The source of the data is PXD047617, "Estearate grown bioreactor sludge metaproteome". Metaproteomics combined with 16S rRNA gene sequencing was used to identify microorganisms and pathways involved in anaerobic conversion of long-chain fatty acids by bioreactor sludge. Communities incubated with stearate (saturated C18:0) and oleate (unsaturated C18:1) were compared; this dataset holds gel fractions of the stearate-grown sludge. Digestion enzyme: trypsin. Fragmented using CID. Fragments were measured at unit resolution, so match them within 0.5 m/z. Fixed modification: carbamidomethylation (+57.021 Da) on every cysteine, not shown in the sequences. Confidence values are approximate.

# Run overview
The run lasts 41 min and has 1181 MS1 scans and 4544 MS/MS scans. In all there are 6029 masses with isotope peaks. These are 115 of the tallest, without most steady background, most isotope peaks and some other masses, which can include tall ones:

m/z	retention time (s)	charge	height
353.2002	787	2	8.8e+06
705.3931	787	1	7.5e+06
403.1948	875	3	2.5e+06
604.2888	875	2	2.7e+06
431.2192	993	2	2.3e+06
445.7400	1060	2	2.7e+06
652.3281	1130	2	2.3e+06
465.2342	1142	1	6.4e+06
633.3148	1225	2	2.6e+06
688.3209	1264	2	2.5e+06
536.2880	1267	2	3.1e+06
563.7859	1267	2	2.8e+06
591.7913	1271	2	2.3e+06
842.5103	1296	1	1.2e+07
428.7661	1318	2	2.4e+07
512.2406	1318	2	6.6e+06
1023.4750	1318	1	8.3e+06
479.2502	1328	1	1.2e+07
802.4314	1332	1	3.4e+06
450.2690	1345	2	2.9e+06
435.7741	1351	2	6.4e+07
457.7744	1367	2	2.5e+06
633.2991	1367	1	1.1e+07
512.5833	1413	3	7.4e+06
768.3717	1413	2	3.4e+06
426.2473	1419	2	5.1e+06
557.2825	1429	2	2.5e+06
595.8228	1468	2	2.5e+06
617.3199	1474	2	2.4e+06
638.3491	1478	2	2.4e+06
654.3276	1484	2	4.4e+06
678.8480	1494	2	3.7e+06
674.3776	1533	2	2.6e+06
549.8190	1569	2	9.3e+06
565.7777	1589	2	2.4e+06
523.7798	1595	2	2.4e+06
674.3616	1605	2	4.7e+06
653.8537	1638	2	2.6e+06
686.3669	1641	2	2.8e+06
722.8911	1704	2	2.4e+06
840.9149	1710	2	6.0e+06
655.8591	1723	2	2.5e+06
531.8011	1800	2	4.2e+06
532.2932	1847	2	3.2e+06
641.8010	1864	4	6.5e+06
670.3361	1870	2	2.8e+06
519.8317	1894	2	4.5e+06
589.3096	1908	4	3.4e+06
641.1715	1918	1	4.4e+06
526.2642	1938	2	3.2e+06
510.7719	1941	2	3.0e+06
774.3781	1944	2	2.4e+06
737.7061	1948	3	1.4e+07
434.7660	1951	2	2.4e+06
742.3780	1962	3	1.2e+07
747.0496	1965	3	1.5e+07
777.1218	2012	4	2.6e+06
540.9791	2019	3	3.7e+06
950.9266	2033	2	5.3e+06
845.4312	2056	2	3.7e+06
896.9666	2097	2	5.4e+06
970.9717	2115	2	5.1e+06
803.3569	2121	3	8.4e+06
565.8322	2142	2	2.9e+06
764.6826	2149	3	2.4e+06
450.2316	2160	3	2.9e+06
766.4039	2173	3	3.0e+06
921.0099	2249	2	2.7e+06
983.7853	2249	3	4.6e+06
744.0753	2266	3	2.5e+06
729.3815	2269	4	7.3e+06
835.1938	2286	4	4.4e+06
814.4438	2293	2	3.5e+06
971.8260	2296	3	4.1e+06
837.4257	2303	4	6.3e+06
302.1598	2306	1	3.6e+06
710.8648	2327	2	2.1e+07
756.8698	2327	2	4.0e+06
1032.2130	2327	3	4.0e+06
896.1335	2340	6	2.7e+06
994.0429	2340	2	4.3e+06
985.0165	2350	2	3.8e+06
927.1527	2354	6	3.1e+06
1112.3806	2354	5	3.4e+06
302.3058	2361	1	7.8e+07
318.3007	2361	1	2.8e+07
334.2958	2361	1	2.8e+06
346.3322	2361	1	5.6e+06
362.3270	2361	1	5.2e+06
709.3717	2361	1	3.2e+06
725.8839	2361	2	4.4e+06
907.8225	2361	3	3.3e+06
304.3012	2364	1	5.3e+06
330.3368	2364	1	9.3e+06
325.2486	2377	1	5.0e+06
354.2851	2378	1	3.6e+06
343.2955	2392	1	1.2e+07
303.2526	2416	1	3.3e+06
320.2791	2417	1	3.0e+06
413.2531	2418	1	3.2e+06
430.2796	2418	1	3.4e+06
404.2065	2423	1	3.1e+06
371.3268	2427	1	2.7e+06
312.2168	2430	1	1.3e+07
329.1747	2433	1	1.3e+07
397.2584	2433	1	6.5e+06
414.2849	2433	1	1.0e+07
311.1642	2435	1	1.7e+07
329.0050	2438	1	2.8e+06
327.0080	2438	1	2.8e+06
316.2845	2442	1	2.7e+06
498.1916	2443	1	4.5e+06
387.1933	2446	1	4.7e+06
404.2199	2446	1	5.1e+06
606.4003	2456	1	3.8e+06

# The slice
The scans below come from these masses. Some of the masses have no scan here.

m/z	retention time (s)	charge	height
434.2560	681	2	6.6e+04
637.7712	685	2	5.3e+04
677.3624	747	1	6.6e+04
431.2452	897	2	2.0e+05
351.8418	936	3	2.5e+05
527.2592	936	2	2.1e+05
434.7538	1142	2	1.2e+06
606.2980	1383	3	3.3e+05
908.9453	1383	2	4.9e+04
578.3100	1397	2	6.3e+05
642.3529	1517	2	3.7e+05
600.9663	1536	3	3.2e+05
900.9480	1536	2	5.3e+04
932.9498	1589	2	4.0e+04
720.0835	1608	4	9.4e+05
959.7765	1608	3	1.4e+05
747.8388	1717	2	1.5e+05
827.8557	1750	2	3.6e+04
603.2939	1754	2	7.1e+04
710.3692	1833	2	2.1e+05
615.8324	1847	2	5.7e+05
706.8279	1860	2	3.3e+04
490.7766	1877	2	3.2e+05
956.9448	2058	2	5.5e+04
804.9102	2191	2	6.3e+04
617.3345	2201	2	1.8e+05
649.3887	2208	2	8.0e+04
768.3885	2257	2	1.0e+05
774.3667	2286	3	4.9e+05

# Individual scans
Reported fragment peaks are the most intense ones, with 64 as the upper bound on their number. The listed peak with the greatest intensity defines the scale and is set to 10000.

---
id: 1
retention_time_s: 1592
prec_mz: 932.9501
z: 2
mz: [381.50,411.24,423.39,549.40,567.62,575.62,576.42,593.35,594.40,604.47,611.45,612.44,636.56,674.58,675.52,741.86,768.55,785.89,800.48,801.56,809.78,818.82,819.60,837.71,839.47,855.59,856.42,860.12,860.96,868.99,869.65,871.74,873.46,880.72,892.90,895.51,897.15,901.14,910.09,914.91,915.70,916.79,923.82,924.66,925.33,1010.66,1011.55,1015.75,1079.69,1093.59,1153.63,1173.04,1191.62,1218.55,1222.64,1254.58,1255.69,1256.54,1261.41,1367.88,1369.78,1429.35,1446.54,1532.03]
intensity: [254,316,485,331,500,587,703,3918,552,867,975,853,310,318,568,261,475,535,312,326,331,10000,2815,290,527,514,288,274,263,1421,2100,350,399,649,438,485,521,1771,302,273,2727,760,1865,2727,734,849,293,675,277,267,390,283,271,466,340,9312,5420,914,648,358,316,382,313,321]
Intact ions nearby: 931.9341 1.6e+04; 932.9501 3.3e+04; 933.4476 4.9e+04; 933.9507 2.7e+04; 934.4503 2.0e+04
Rank 1: GATPNGLPFSTM[Oxidation]AGQTGGGK
Estimated confidence: 90%
Labelled peaks:
- 818.82: y17²⁺
- 1254.58: y13
- 1255.69: y13 iso1
- 593.35: b7-H2O
- 868.99: y18²⁺
- 611.45: b7
- 604.47: y7
- 1010.66: y11
- 1015.75: a11
- 675.52: y8
- 855.59: b9
- 423.39: b5-H2O
- 1367.88: y14
- 1011.55: y11 iso1
- 837.71: b9-H2O
- 856.42: b9 iso1

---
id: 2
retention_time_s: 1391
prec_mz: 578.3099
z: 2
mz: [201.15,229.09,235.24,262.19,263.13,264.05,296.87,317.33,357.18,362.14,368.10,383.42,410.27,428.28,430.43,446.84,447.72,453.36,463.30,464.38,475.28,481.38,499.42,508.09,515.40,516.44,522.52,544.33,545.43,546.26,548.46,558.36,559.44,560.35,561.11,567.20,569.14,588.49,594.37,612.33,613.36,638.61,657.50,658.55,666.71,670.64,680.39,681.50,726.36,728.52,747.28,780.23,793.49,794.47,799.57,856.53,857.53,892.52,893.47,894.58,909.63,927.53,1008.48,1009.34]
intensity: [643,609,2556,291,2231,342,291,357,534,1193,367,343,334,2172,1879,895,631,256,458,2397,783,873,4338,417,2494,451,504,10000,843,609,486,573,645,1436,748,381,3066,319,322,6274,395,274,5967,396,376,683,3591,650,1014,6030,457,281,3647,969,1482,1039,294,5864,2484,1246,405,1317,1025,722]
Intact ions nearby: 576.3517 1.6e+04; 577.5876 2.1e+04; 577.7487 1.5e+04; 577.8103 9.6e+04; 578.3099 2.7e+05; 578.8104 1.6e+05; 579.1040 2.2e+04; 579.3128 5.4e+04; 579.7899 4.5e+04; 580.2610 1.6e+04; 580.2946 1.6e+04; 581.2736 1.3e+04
Rank 1: DIAGAAINPASR
Estimated confidence: 99%
Labelled peaks:
- 544.33: y5
- 612.33: b7
- 728.52: y7
- 657.50: y6
- 499.42: b6
- 569.14: precursor-H2O²⁺
- 464.38: y10²⁺
- 428.28: b5
- 430.43: y4
- 799.57: y8
- 927.53: y10
- 894.58: b10
- 856.53: y9
- 726.36: b8
- 481.38: b6-H2O
- 545.43: y5 iso1
- 201.15: a2
- 229.09: b2
- 357.18: b4
- 909.63: y10-H2O
- 658.55: y6 iso1
- 613.36: b7 iso1
- 410.27: b5-H2O
- 594.37: b7-H2O
- 857.53: y9 iso1
- 262.19: y2

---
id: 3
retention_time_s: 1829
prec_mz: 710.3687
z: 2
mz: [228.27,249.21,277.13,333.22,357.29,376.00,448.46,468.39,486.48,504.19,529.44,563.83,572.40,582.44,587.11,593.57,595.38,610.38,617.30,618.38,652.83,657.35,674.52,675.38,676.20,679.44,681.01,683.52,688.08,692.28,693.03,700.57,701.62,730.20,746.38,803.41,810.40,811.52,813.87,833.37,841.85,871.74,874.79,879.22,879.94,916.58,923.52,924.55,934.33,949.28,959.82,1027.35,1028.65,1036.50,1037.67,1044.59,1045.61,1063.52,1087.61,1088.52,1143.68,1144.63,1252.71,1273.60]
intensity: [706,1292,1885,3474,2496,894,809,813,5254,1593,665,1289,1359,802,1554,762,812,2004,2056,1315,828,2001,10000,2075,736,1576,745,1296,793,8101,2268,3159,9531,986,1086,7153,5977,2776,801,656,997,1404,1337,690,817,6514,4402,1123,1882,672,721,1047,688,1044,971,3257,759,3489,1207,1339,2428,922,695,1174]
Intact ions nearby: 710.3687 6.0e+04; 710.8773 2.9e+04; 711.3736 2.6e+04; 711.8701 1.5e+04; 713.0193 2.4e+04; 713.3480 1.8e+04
Rank 1: FEVQIESTEPLK
Estimated confidence: 99%
Labelled peaks:
- 674.52: y6
- 701.62: precursor-H2O²⁺
- 803.41: y7
- 916.58: y8
- 486.48: y4
- 1063.52: b9
- 1044.59: y9
- 357.29: y3
- 1143.68: y10
- 675.38: y6 iso1
- 617.30: b5
- 657.35: y6-NH3
- 277.13: b2
- 934.33: b8
- 504.19: b4
- 572.40: y10²⁺
- 249.21: a2
- 1273.60: b11
- 746.38: b6
- 1144.63: y10 iso1
- 376.00: b3
- 468.39: y4-H2O
- 833.37: b7

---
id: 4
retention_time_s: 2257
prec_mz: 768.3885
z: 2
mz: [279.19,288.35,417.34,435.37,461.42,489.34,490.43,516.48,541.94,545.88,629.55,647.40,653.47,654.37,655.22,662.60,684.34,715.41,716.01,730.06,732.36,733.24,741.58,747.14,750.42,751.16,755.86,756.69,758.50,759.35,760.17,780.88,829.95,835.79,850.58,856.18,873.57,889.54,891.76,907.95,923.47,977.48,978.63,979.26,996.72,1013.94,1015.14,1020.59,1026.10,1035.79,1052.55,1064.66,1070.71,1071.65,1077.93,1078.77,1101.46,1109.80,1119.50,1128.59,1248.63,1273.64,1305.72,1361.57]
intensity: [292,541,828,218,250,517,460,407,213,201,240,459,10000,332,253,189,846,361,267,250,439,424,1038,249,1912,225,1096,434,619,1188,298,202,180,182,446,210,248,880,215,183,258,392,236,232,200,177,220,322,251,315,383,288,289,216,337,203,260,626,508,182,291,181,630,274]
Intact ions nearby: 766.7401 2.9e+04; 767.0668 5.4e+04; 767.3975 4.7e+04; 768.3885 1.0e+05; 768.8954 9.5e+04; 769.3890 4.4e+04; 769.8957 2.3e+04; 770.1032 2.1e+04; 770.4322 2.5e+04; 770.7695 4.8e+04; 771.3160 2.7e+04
Rank 1: TEPVGYMELVEIR
Estimated confidence: 90%
Labelled peaks:
- 653.47: y11²⁺
- 750.42: a7
- 759.35: precursor-H2O²⁺
- 741.58: y6-NH3
- 889.54: y7
- 417.34: y3
- 1305.72: y11
- 758.50: y6
- 288.35: y2
- 1119.50: b10
- 647.40: b6
- 516.48: y4
- 1052.55: y8
- 1020.59: b9
- 1248.63: b11
- 1101.46: b10-H2O
- 629.55: y5

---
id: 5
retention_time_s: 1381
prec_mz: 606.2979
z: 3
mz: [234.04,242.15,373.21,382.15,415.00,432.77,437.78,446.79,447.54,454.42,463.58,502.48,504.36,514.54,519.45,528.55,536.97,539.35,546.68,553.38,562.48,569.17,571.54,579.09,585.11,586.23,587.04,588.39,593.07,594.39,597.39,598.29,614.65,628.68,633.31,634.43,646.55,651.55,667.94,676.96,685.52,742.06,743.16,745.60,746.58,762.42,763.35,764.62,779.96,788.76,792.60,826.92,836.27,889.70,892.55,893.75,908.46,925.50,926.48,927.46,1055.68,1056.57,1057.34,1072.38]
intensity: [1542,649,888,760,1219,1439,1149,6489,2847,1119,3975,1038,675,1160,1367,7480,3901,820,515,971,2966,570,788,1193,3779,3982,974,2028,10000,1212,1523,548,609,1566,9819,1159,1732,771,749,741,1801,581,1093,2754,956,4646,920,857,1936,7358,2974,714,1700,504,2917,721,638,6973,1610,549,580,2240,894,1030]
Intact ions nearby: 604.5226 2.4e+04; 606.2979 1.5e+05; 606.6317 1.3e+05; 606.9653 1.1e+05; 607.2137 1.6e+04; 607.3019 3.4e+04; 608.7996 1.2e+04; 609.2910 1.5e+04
Rank 1: KLPSGYVM[Oxidation]YEANDVSK
Estimated confidence: 99%
Labelled peaks:
- 593.07: b10²⁺
- 633.31: y6
- 528.55: b9²⁺
- 788.76: y14²⁺
- 925.50: y8
- 446.79: b8²⁺
- 762.42: y7
- 586.23: y10²⁺
- 463.58: y8²⁺
- 536.97: y9²⁺
- 792.60: b14²⁺
- 562.48: y5
- 892.55: b8
- 745.60: b7
- 685.52: b12²⁺
- 646.55: b6
- 836.27: b15²⁺ or y15-H2O²⁺
- 926.48: y8 iso1
- 628.68: b11²⁺
- 234.04: y2
- 519.45: b9-H2O²⁺
- 634.43: y6 iso1
- 437.78: b8-H2O²⁺
- 454.42: y8-H2O²⁺
- 743.16: b13²⁺
- 1072.38: y9
- 746.58: b7 iso1
- 763.35: y7 iso1
- 667.94: y11²⁺
- 893.75: b8 iso1
- 826.92: b15-H2O²⁺
- 908.46: y8-NH3
- 1055.68: b9

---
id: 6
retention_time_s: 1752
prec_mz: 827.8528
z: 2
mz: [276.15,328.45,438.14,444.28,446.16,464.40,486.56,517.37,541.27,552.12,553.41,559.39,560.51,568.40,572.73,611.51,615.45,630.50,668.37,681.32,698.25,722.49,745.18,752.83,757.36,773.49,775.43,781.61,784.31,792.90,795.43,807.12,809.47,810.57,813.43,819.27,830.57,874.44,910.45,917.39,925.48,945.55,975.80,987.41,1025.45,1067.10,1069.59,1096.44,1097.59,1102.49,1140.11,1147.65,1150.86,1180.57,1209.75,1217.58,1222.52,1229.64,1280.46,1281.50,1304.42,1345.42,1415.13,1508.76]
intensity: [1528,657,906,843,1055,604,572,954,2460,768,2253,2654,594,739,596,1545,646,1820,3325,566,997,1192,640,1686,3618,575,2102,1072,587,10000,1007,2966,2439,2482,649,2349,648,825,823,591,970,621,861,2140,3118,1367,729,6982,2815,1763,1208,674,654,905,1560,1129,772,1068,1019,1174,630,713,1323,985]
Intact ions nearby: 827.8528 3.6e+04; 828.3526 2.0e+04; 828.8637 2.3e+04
Rank 1: SGDDALADEIDDQYK
Estimated confidence: 90%
Labelled peaks:
- 1096.44: y9
- 668.37: y5
- 1025.45: y8
- 1097.59: y9 iso1
- 559.39: b6
- 541.27: b6-H2O
- 819.27: precursor-H2O²⁺
- 553.41: y4
- 987.41: b10
- 630.50: b7
- 1102.49: b11
- 1209.75: y10
- 1217.58: b12
- 781.61: y6
- 446.16: b5
- 1280.46: y11
- 698.25: y12²⁺
- 1508.76: b14
- 438.14: y3
- 874.44: b9
- 910.45: y7
- 1345.42: b13
- 745.18: b8
- 560.51: b6 iso1
- 784.31: y14²⁺

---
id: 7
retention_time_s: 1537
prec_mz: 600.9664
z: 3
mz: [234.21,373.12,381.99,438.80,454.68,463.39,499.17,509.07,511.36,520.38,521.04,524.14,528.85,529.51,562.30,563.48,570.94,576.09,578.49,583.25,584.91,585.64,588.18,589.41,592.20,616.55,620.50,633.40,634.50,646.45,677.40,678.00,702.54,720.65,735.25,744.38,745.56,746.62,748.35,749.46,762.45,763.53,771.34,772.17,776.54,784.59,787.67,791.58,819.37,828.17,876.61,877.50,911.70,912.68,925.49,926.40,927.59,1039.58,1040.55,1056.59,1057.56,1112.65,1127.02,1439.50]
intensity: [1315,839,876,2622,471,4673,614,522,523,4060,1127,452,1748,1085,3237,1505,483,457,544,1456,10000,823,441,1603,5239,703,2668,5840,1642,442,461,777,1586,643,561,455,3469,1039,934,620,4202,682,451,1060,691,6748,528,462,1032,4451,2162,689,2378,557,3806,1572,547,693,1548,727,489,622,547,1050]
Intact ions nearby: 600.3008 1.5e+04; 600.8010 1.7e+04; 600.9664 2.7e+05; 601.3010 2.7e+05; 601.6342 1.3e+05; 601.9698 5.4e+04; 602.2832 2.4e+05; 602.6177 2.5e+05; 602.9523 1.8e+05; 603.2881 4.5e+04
Against scan 5, this peptide measures about 15.99 Da lighter. The peaks in common include scan 5's b6, b7, y2, y5, y6, y7, y8 and y8²⁺. Shifted by that mass, divided by the ion's charge: that scan's b8 to 876.61, b8²⁺ to 438.80, b9 to 1039.58, b9²⁺ to 520.38, b10²⁺ to 584.91.
Rank 1: KLPSGYVMYEANDVSK
Estimated confidence: 99%
Labelled peaks:
- 584.91: b10²⁺
- 784.59: b14²⁺
- 633.40: y6
- 463.39: y8²⁺
- 828.17: b15²⁺
- 762.45: y7
- 520.38: b9²⁺
- 925.49: y8
- 745.56: b7
- 562.30: y5
- 620.50: b11²⁺
- 438.80: b8²⁺
- 876.61: b8
- 528.85: y9²⁺
- 634.50: y6 iso1
- 926.40: y8 iso1
- 563.48: y5 iso1
- 234.21: y2
- 746.62: b7 iso1
- 819.37: b15-H2O²⁺ or b15-NH3²⁺
- 381.99: y7²⁺
- 1056.59: y9
- 1039.58: b9
- 877.50: b8 iso1
- 763.53: y7 iso1
- 578.49: y10²⁺
- 511.36: b9-H2O²⁺
- 1057.56: y9 iso1
- 677.40: b12²⁺
- 744.38: y7-H2O
- 646.45: b6

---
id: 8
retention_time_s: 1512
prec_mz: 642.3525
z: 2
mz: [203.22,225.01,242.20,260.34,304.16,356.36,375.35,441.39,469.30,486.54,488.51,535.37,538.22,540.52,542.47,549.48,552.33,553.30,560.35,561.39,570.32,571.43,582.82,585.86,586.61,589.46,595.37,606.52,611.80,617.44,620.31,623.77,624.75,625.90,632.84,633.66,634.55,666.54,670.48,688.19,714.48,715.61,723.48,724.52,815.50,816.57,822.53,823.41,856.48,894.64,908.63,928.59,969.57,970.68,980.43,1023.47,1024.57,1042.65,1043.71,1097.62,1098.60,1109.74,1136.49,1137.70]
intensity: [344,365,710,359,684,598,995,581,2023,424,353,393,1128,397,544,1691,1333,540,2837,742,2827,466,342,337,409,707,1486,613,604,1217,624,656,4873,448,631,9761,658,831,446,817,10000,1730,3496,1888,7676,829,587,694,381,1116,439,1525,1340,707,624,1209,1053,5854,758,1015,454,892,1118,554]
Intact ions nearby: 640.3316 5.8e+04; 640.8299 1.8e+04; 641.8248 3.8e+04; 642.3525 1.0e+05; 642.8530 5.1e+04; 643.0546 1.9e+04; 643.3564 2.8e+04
Rank 1: IQNLTPEAIER
Estimated confidence: 99%
Labelled peaks:
- 714.48: y6
- 633.66: precursor-H2O²⁺
- 815.50: y7
- 1042.65: y9
- 570.32: b5
- 469.30: b4
- 715.61: y6 iso1
- 928.59: y8
- 552.33: b5-H2O
- 617.44: y5
- 1109.74: b10
- 816.57: y7 iso1
- 1043.71: y9 iso1
- 242.20: b2
- 304.16: y2
- 356.36: b3
- 441.39: a4
- 542.47: a5
- 571.43: b5 iso1
- 488.51: y4
- 585.86: y10²⁺

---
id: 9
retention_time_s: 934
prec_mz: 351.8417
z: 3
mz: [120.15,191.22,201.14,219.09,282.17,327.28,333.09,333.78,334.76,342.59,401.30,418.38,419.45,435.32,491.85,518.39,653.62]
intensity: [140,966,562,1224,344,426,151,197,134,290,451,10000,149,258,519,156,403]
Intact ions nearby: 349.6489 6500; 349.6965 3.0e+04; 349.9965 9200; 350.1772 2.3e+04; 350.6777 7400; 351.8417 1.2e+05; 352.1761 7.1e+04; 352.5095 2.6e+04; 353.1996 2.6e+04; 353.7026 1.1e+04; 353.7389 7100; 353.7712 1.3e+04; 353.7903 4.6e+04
Rank 1: AFYRDPER
Estimated confidence: 90%
Labelled peaks:
- 418.38: y6²⁺
- 219.09: b2
- 191.22: a2
- 491.85: y7²⁺
- 401.30: y3
- 327.28: b5²⁺
- 120.15: F immonium

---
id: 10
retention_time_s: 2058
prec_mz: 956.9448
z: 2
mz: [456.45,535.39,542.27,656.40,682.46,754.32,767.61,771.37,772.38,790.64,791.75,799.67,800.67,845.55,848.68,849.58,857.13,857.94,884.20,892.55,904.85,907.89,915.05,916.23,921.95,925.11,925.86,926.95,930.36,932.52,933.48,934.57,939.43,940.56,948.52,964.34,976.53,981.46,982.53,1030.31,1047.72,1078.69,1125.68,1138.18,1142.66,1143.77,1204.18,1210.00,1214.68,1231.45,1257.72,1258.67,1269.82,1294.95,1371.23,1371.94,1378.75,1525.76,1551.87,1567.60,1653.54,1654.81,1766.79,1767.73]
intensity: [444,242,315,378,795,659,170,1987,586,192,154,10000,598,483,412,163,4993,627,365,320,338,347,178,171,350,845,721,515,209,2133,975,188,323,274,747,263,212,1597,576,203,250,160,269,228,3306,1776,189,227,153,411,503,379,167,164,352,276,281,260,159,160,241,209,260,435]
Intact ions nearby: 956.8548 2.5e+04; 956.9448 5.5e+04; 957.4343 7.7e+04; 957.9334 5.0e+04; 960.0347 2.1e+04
Rank 1: AEDPENDPISYM[Oxidation]FQLK
Estimated confidence: 90%
Labelled peaks:
- 799.67: y13²⁺
- 857.13: y14²⁺
- 1142.66: y9
- 932.52: y7
- 771.37: b7
- 1143.77: y9 iso1
- 981.46: b9
- 933.48: y7 iso1
- 682.46: y5
- 754.32: b7-NH3
- 772.38: b7 iso1
- 982.53: b9 iso1
- 1257.72: y10
- 845.55: y6
- 1231.45: b11
- 1258.67: y10 iso1
- 656.40: b6
- 542.27: b5
- 1378.75: b12
- 1125.68: y9-NH3
- 1766.79: b15
- 1525.76: b13
- 535.39: y4

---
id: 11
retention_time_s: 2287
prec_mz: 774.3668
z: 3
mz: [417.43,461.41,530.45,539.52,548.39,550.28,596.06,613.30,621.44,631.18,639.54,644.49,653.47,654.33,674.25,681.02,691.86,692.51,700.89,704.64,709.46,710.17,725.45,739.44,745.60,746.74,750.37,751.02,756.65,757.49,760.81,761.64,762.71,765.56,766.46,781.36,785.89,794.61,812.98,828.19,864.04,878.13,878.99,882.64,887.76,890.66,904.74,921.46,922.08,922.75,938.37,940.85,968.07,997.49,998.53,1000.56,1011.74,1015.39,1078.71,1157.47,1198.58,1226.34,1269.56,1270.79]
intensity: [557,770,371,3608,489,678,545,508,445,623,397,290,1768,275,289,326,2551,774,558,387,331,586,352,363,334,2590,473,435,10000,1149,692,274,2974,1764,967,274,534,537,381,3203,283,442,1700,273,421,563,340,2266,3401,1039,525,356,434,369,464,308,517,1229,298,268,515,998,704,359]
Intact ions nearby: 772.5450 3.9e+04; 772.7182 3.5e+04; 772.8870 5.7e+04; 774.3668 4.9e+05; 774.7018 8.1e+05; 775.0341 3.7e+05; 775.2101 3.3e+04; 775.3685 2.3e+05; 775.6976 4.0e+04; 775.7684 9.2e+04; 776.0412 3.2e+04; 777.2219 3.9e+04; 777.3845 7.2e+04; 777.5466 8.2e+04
Rank 1: EYWSTYWDIRPGTYLAGDK
Estimated confidence: 99%
Labelled peaks:
- 539.52: y10²⁺
- 922.08: y16²⁺
- 828.19: y14²⁺
- 746.74: y13²⁺
- 691.86: b10-H2O²⁺
- 921.46: y9
- 653.47: y12²⁺
- 1015.39: y17²⁺
- 700.89: b10²⁺
- 596.06: y11²⁺
- 750.37: y7-NH3

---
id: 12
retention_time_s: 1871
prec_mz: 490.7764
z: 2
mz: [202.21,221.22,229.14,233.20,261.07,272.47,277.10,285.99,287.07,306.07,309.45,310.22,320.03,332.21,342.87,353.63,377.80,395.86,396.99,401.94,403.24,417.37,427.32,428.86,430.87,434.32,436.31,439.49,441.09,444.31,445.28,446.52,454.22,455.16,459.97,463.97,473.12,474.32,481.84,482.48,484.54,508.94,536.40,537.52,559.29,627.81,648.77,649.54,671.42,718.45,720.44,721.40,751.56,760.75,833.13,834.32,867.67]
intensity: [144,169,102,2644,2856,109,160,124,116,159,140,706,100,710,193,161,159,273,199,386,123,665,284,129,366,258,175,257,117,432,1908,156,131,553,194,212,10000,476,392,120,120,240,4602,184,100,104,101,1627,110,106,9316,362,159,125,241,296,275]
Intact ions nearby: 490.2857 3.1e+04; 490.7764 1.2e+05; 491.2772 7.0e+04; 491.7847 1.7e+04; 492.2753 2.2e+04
Rank 1: LFAIPEYK
Estimated confidence: 99%
Labelled peaks:
- 720.44: y6
- 536.40: y4
- 261.07: b2
- 233.20: a2
- 445.28: b4
- 649.54: y5
- 332.21: b3
- 310.22: y2
- 417.37: a4
- 481.84: precursor-H2O²⁺
- 721.40: y6 iso1
- 834.32: b7
- 427.32: b4-H2O
- 867.67: y7
- 434.32: y7²⁺
- 439.49: y3
- 537.52: y4 iso1

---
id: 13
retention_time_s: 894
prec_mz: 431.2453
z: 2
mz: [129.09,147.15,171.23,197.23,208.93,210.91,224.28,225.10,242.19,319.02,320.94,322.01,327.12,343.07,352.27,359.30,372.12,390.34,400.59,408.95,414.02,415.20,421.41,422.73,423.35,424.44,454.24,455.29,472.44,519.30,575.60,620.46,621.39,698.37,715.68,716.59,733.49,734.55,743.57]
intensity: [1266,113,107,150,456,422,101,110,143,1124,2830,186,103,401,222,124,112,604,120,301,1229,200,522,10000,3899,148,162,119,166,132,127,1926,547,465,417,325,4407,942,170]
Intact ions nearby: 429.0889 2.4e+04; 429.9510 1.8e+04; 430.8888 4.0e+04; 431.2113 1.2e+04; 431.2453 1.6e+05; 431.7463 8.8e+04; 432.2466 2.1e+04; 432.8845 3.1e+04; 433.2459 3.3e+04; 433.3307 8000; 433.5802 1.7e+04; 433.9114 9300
Rank 1: KITEGWK
Estimated confidence: 90%
Labelled peaks:
- 422.73: precursor-H2O²⁺
- 733.49: y6
- 620.46: y5
- 129.09: y1-H2O
- 734.55: y6 iso1
- 390.34: y3
- 621.39: y5 iso1
- 698.37: b6-NH3
- 472.44: b4

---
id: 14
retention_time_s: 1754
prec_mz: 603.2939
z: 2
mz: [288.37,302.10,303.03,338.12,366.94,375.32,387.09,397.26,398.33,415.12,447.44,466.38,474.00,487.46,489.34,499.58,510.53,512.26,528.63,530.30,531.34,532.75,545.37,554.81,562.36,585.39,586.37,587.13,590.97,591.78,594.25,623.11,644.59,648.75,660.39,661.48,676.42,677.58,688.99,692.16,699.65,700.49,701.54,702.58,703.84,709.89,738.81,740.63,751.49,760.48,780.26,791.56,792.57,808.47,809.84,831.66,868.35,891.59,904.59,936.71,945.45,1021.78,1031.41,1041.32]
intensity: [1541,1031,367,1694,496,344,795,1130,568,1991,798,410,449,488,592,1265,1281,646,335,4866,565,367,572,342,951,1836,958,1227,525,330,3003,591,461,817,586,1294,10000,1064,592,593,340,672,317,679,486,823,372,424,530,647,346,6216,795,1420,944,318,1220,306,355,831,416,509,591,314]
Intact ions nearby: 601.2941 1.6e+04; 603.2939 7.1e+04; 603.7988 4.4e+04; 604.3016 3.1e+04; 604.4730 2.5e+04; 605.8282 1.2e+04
Rank 1: ADDLDPLQYR
Estimated confidence: 99%
Labelled peaks:
- 676.42: y5
- 791.56: y6
- 530.30: b5
- 594.25: precursor-H2O²⁺
- 415.12: b4
- 338.12: y2
- 510.53: y8²⁺
- 868.35: b8
- 397.26: b4-H2O
- 677.58: y5 iso1
- 302.10: b3
- 562.36: y4-NH3
- 792.57: y6 iso1
- 512.26: b5-H2O
- 1031.41: b9
- 531.34: b5 iso1
- 466.38: y3
- 904.59: y7

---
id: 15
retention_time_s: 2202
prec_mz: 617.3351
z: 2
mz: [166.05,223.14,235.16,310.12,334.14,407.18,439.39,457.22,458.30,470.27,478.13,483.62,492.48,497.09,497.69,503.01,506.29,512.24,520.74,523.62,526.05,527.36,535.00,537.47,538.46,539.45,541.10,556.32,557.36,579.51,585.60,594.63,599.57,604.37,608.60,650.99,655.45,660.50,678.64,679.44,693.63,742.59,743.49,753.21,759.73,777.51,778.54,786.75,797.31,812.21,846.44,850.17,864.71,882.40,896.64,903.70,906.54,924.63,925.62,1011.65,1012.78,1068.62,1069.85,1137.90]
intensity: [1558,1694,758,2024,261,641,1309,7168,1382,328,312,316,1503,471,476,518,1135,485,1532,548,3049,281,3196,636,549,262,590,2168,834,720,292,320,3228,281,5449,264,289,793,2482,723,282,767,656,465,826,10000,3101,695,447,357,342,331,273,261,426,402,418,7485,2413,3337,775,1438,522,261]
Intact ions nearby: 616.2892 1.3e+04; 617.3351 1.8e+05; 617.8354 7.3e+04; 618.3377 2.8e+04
Rank 1: IGAIHSVVFSGF
Estimated confidence: 99%
Labelled peaks:
- 777.51: b8
- 924.63: b9
- 457.22: y4
- 608.60: precursor-H2O²⁺
- 1011.65: b10
- 535.00: b11²⁺
- 778.54: b8 iso1
- 925.62: b9 iso1
- 556.32: y5
- 310.12: y3
- 223.14: y2
- 166.05: y1
- 492.48: b5
- 1068.62: b11
- 458.30: y4 iso1
- 506.29: b10²⁺
- 557.36: y5 iso1
- 660.50: b7-H2O
- 1012.78: b10 iso1
- 579.51: b6
- 906.54: b9-H2O
- 655.45: y6

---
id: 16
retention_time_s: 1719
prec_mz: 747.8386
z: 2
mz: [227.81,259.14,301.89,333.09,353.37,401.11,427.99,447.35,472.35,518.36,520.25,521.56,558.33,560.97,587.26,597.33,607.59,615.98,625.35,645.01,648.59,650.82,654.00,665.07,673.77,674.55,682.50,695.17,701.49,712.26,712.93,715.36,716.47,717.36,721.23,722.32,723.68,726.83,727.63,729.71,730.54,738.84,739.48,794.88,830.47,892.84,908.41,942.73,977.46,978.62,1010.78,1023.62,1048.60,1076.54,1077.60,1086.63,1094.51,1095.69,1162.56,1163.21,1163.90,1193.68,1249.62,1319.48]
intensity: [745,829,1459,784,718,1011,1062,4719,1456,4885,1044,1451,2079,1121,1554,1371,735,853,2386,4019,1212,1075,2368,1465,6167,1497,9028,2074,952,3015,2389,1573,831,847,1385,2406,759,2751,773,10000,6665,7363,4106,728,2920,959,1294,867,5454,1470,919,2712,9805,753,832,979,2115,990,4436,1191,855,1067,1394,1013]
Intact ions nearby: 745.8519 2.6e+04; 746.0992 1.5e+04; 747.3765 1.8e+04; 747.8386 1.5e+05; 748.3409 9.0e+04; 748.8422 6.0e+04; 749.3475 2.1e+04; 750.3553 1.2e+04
Rank 1: DADVADKDFANSGGL
Estimated confidence: 99%
Labelled peaks:
- 1048.60: b10
- 682.50: b14²⁺
- 738.84: precursor-H2O²⁺
- 977.46: b9
- 518.36: y6
- 447.35: y5
- 1162.56: b11
- 830.47: b8
- 1023.62: y10
- 625.35: b12²⁺
- 654.00: b13²⁺
- 1094.51: y11
- 715.36: b7
- 587.26: b6
- 978.62: b9 iso1
- 472.35: b5
- 1249.62: b12
- 597.33: y12²⁺
- 908.41: y9
- 1193.68: y12
- 401.11: b4
- 1095.69: y11 iso1
- 1077.60: y11-NH3
- 716.47: b7 iso1
- 333.09: y4
- 1076.54: y11-H2O

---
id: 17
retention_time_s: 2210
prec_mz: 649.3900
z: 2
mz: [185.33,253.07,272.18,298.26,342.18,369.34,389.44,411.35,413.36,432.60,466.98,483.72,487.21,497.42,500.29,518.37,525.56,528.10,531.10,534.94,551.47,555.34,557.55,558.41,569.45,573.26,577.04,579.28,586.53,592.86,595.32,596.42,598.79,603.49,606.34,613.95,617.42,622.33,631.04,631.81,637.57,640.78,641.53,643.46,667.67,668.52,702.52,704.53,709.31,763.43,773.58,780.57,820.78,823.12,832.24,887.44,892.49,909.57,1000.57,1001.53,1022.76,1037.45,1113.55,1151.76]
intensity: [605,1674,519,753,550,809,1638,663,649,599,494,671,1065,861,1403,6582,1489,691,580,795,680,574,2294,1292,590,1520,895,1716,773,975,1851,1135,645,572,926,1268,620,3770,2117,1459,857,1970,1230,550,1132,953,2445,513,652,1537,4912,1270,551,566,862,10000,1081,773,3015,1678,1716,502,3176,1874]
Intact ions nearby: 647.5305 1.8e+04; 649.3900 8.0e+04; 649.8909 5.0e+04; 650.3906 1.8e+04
Rank 1: IALLNAAIEIEK
Estimated confidence: 99%
Labelled peaks:
- 887.44: y8
- 518.37: y4
- 773.58: y7
- 1113.55: y10
- 1000.57: y9
- 702.52: y6
- 557.55: y10²⁺
- 640.78: precursor-H2O²⁺
- 1151.76: b11
- 1022.76: b10
- 1001.53: y9 iso1
- 389.44: y3
- 763.43: b8-NH3
- 525.56: b5
- 500.29: y4-H2O
- 780.57: b8
- 667.67: b7
- 892.49: b9-NH3
- 592.86: y11²⁺
- 497.42: a5
- 909.57: b9
- 298.26: b3
- 411.35: b4
- 185.33: b2

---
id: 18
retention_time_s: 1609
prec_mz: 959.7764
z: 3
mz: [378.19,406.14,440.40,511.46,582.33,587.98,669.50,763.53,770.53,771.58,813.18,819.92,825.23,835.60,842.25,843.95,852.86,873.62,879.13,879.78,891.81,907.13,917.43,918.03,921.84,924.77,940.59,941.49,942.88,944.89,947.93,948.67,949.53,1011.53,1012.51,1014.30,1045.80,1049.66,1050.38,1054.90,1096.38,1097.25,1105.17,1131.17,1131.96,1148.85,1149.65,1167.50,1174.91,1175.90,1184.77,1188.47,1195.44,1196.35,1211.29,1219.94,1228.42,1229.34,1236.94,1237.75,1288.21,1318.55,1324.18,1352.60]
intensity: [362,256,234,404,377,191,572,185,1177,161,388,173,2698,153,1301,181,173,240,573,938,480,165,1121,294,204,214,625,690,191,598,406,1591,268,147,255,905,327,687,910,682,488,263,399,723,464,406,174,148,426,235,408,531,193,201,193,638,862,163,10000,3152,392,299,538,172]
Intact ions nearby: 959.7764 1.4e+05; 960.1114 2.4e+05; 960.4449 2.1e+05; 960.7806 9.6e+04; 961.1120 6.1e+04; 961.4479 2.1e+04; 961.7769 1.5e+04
Rank 1: GANYPNYAMNVGHQGEYAGITSAAHAGR
Estimated confidence: 99%
Labelled peaks:
- 1236.94: y24²⁺
- 948.67: y19²⁺
- 842.25: y17²⁺
- 770.53: y8
- 917.43: y26³⁺
- 1014.30: y20²⁺
- 1131.17: y22²⁺
- 1049.66: y21²⁺
- 1219.94: b24²⁺
- 940.59: y10
- 669.50: y7
- 891.81: y18²⁺
- 1148.85: b22²⁺
- 511.46: y5
- 1105.17: b21²⁺
- 1288.21: b25²⁺
- 582.33: y6
- 406.14: b4
- 440.40: y4
- 771.58: y8 iso1

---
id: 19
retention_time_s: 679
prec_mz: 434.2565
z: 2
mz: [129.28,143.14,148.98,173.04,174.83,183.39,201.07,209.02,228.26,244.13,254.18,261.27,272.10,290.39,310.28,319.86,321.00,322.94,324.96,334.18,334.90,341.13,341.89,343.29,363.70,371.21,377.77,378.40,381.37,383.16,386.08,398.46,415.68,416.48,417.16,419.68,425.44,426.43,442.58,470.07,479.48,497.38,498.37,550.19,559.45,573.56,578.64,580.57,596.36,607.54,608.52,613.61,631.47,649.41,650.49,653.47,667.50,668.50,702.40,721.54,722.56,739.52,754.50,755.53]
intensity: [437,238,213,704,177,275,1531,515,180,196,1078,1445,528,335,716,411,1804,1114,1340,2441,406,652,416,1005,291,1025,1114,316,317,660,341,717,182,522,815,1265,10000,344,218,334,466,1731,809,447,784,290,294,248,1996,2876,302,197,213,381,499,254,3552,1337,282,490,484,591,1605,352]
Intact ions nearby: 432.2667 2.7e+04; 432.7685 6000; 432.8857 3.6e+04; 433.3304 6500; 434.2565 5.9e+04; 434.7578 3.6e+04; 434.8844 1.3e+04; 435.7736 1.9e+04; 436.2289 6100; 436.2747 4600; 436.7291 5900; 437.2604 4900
Rank 1: ISAVVHNK
Estimated confidence: 99%
Labelled peaks:
- 425.44: precursor-H2O²⁺
- 667.50: y6
- 607.54: b6
- 334.18: y6²⁺
- 596.36: y5
- 497.38: y4
- 754.50: y7
- 201.07: b2
- 261.27: y2
- 668.50: y6 iso1
- 377.77: y7²⁺
- 254.18: b3-H2O
- 371.21: b4
- 343.29: a4
- 398.46: y3
- 272.10: b3
- 650.49: y6-NH3
- 721.54: b7
- 129.28: y1-H2O
- 755.53: y7 iso1
- 608.52: b6 iso1

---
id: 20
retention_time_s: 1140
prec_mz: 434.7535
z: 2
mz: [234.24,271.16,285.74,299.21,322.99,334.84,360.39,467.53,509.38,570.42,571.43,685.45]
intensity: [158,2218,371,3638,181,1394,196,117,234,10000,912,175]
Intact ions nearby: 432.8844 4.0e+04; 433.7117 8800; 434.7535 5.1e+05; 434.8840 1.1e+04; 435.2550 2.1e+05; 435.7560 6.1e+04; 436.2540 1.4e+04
Rank 1: no peptide assigned

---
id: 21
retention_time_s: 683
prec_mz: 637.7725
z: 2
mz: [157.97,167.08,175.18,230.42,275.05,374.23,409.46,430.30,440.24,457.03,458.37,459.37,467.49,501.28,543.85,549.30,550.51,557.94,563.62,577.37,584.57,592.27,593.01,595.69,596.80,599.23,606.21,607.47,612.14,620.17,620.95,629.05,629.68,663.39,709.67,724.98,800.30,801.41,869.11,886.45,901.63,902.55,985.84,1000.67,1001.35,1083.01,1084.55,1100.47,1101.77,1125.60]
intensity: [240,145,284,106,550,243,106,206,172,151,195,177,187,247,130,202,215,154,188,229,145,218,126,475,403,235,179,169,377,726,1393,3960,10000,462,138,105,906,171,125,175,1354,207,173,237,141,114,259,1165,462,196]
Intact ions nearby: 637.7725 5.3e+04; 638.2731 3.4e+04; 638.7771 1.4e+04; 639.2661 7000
Rank 1: CNVTHNCVDR
Estimated confidence: 99%
Labelled peaks:
- 629.68: precursor-NH3²⁺
- 629.05: precursor-H2O²⁺
- 901.63: y7
- 1100.47: b9
- 800.30: y6
- 275.05: b2
- 663.39: y5
- 612.14: b5
- 175.18: y1
- 374.23: b3
- 1000.67: y8
- 902.55: y7 iso1
- 549.30: y4
- 801.41: y6 iso1

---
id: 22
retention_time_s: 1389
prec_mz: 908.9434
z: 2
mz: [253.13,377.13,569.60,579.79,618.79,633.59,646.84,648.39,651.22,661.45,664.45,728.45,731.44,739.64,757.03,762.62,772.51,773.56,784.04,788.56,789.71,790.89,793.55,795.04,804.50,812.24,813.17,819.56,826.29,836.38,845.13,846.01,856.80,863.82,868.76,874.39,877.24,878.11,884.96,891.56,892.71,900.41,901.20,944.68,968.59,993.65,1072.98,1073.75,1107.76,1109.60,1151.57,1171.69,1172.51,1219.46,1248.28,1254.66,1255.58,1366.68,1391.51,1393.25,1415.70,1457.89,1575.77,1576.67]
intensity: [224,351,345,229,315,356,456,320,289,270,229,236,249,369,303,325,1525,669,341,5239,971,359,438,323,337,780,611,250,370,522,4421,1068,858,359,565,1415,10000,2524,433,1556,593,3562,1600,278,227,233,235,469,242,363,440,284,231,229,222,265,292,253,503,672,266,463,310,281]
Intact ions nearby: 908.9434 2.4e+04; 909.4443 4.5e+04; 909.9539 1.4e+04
The same neutral mass as scan 5, in a different charge state and at about the same time. Shared peaks include scan 5's y6, y7 and y14²⁺.
Rank 1: KLPSGYVM[Oxidation]YEANDVSK
Estimated confidence: 99%
Labelled peaks:
- 788.56: y14²⁺
- 845.13: y15²⁺
- 900.41: precursor-H2O²⁺
- 874.39: b8-H2O
- 633.59: y6
- 762.62: y7
- 1575.77: y14
- 1171.69: y10
- 1576.67: y14 iso1
- 728.45: b7-NH3
- 1172.51: y10 iso1

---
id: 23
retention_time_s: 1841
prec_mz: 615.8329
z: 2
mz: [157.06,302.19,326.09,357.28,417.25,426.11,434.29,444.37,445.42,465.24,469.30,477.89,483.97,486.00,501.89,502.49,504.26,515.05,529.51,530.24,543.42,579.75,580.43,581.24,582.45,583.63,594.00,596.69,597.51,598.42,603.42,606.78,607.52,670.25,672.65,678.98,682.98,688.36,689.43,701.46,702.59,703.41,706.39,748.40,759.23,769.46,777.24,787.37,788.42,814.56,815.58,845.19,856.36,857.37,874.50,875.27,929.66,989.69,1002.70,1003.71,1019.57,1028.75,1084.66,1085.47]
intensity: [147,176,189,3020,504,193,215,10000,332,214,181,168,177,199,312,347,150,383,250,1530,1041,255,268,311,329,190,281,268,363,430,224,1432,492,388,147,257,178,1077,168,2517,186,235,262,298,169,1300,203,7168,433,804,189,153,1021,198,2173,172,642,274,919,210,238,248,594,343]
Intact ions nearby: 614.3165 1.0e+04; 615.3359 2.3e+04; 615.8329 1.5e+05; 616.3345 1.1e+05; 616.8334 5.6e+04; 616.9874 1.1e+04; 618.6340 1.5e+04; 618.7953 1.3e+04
Rank 1: SDVDLSAVSPLK
Estimated confidence: 99%
Labelled peaks:
- 444.37: y4
- 787.37: b8
- 357.28: y3
- 701.46: y7
- 874.50: b9
- 530.24: b5
- 606.78: precursor-H2O²⁺
- 769.46: b8-H2O
- 688.36: b7
- 543.42: y5
- 856.36: b9-H2O
- 814.56: y8
- 929.66: y9
- 1084.66: b11
- 417.25: b4
- 788.42: b8 iso1
- 515.05: y10²⁺
- 597.51: y6-NH3
- 1085.47: b11 iso1
- 445.42: y4 iso1
- 1028.75: y10
- 465.24: y9²⁺
- 857.37: b9-H2O iso1
- 815.58: y8 iso1
- 702.59: y7 iso1
- 302.19: b3
- 689.43: b7 iso1

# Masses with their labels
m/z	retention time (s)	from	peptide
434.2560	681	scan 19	ISAVVHNK
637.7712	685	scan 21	CNVTHNCVDR
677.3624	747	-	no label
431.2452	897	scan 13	KITEGWK
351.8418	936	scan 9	AFYRDPER
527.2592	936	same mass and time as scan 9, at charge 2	AFYRDPER
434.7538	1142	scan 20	no label
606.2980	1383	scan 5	KLPSGYVM[Oxidation]YEANDVSK
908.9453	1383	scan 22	KLPSGYVM[Oxidation]YEANDVSK
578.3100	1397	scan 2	DIAGAAINPASR
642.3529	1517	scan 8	IQNLTPEAIER
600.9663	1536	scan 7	KLPSGYVMYEANDVSK
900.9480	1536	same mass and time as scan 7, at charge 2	KLPSGYVMYEANDVSK
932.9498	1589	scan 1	GATPNGLPFSTM[Oxidation]AGQTGGGK
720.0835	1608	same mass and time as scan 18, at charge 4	GANYPNYAMNVGHQGEYAGITSAAHAGR
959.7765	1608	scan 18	GANYPNYAMNVGHQGEYAGITSAAHAGR
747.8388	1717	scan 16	DADVADKDFANSGGL
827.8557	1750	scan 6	SGDDALADEIDDQYK
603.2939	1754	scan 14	ADDLDPLQYR
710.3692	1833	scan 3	FEVQIESTEPLK
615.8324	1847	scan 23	SDVDLSAVSPLK
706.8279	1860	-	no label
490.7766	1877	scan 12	LFAIPEYK
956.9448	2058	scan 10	AEDPENDPISYM[Oxidation]FQLK
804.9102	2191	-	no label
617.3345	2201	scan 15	IGAIHSVVFSGF
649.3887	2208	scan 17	IALLNAAIEIEK
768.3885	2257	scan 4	TEPVGYMELVEIR
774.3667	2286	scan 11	EYWSTYWDIRPGTYLAGDK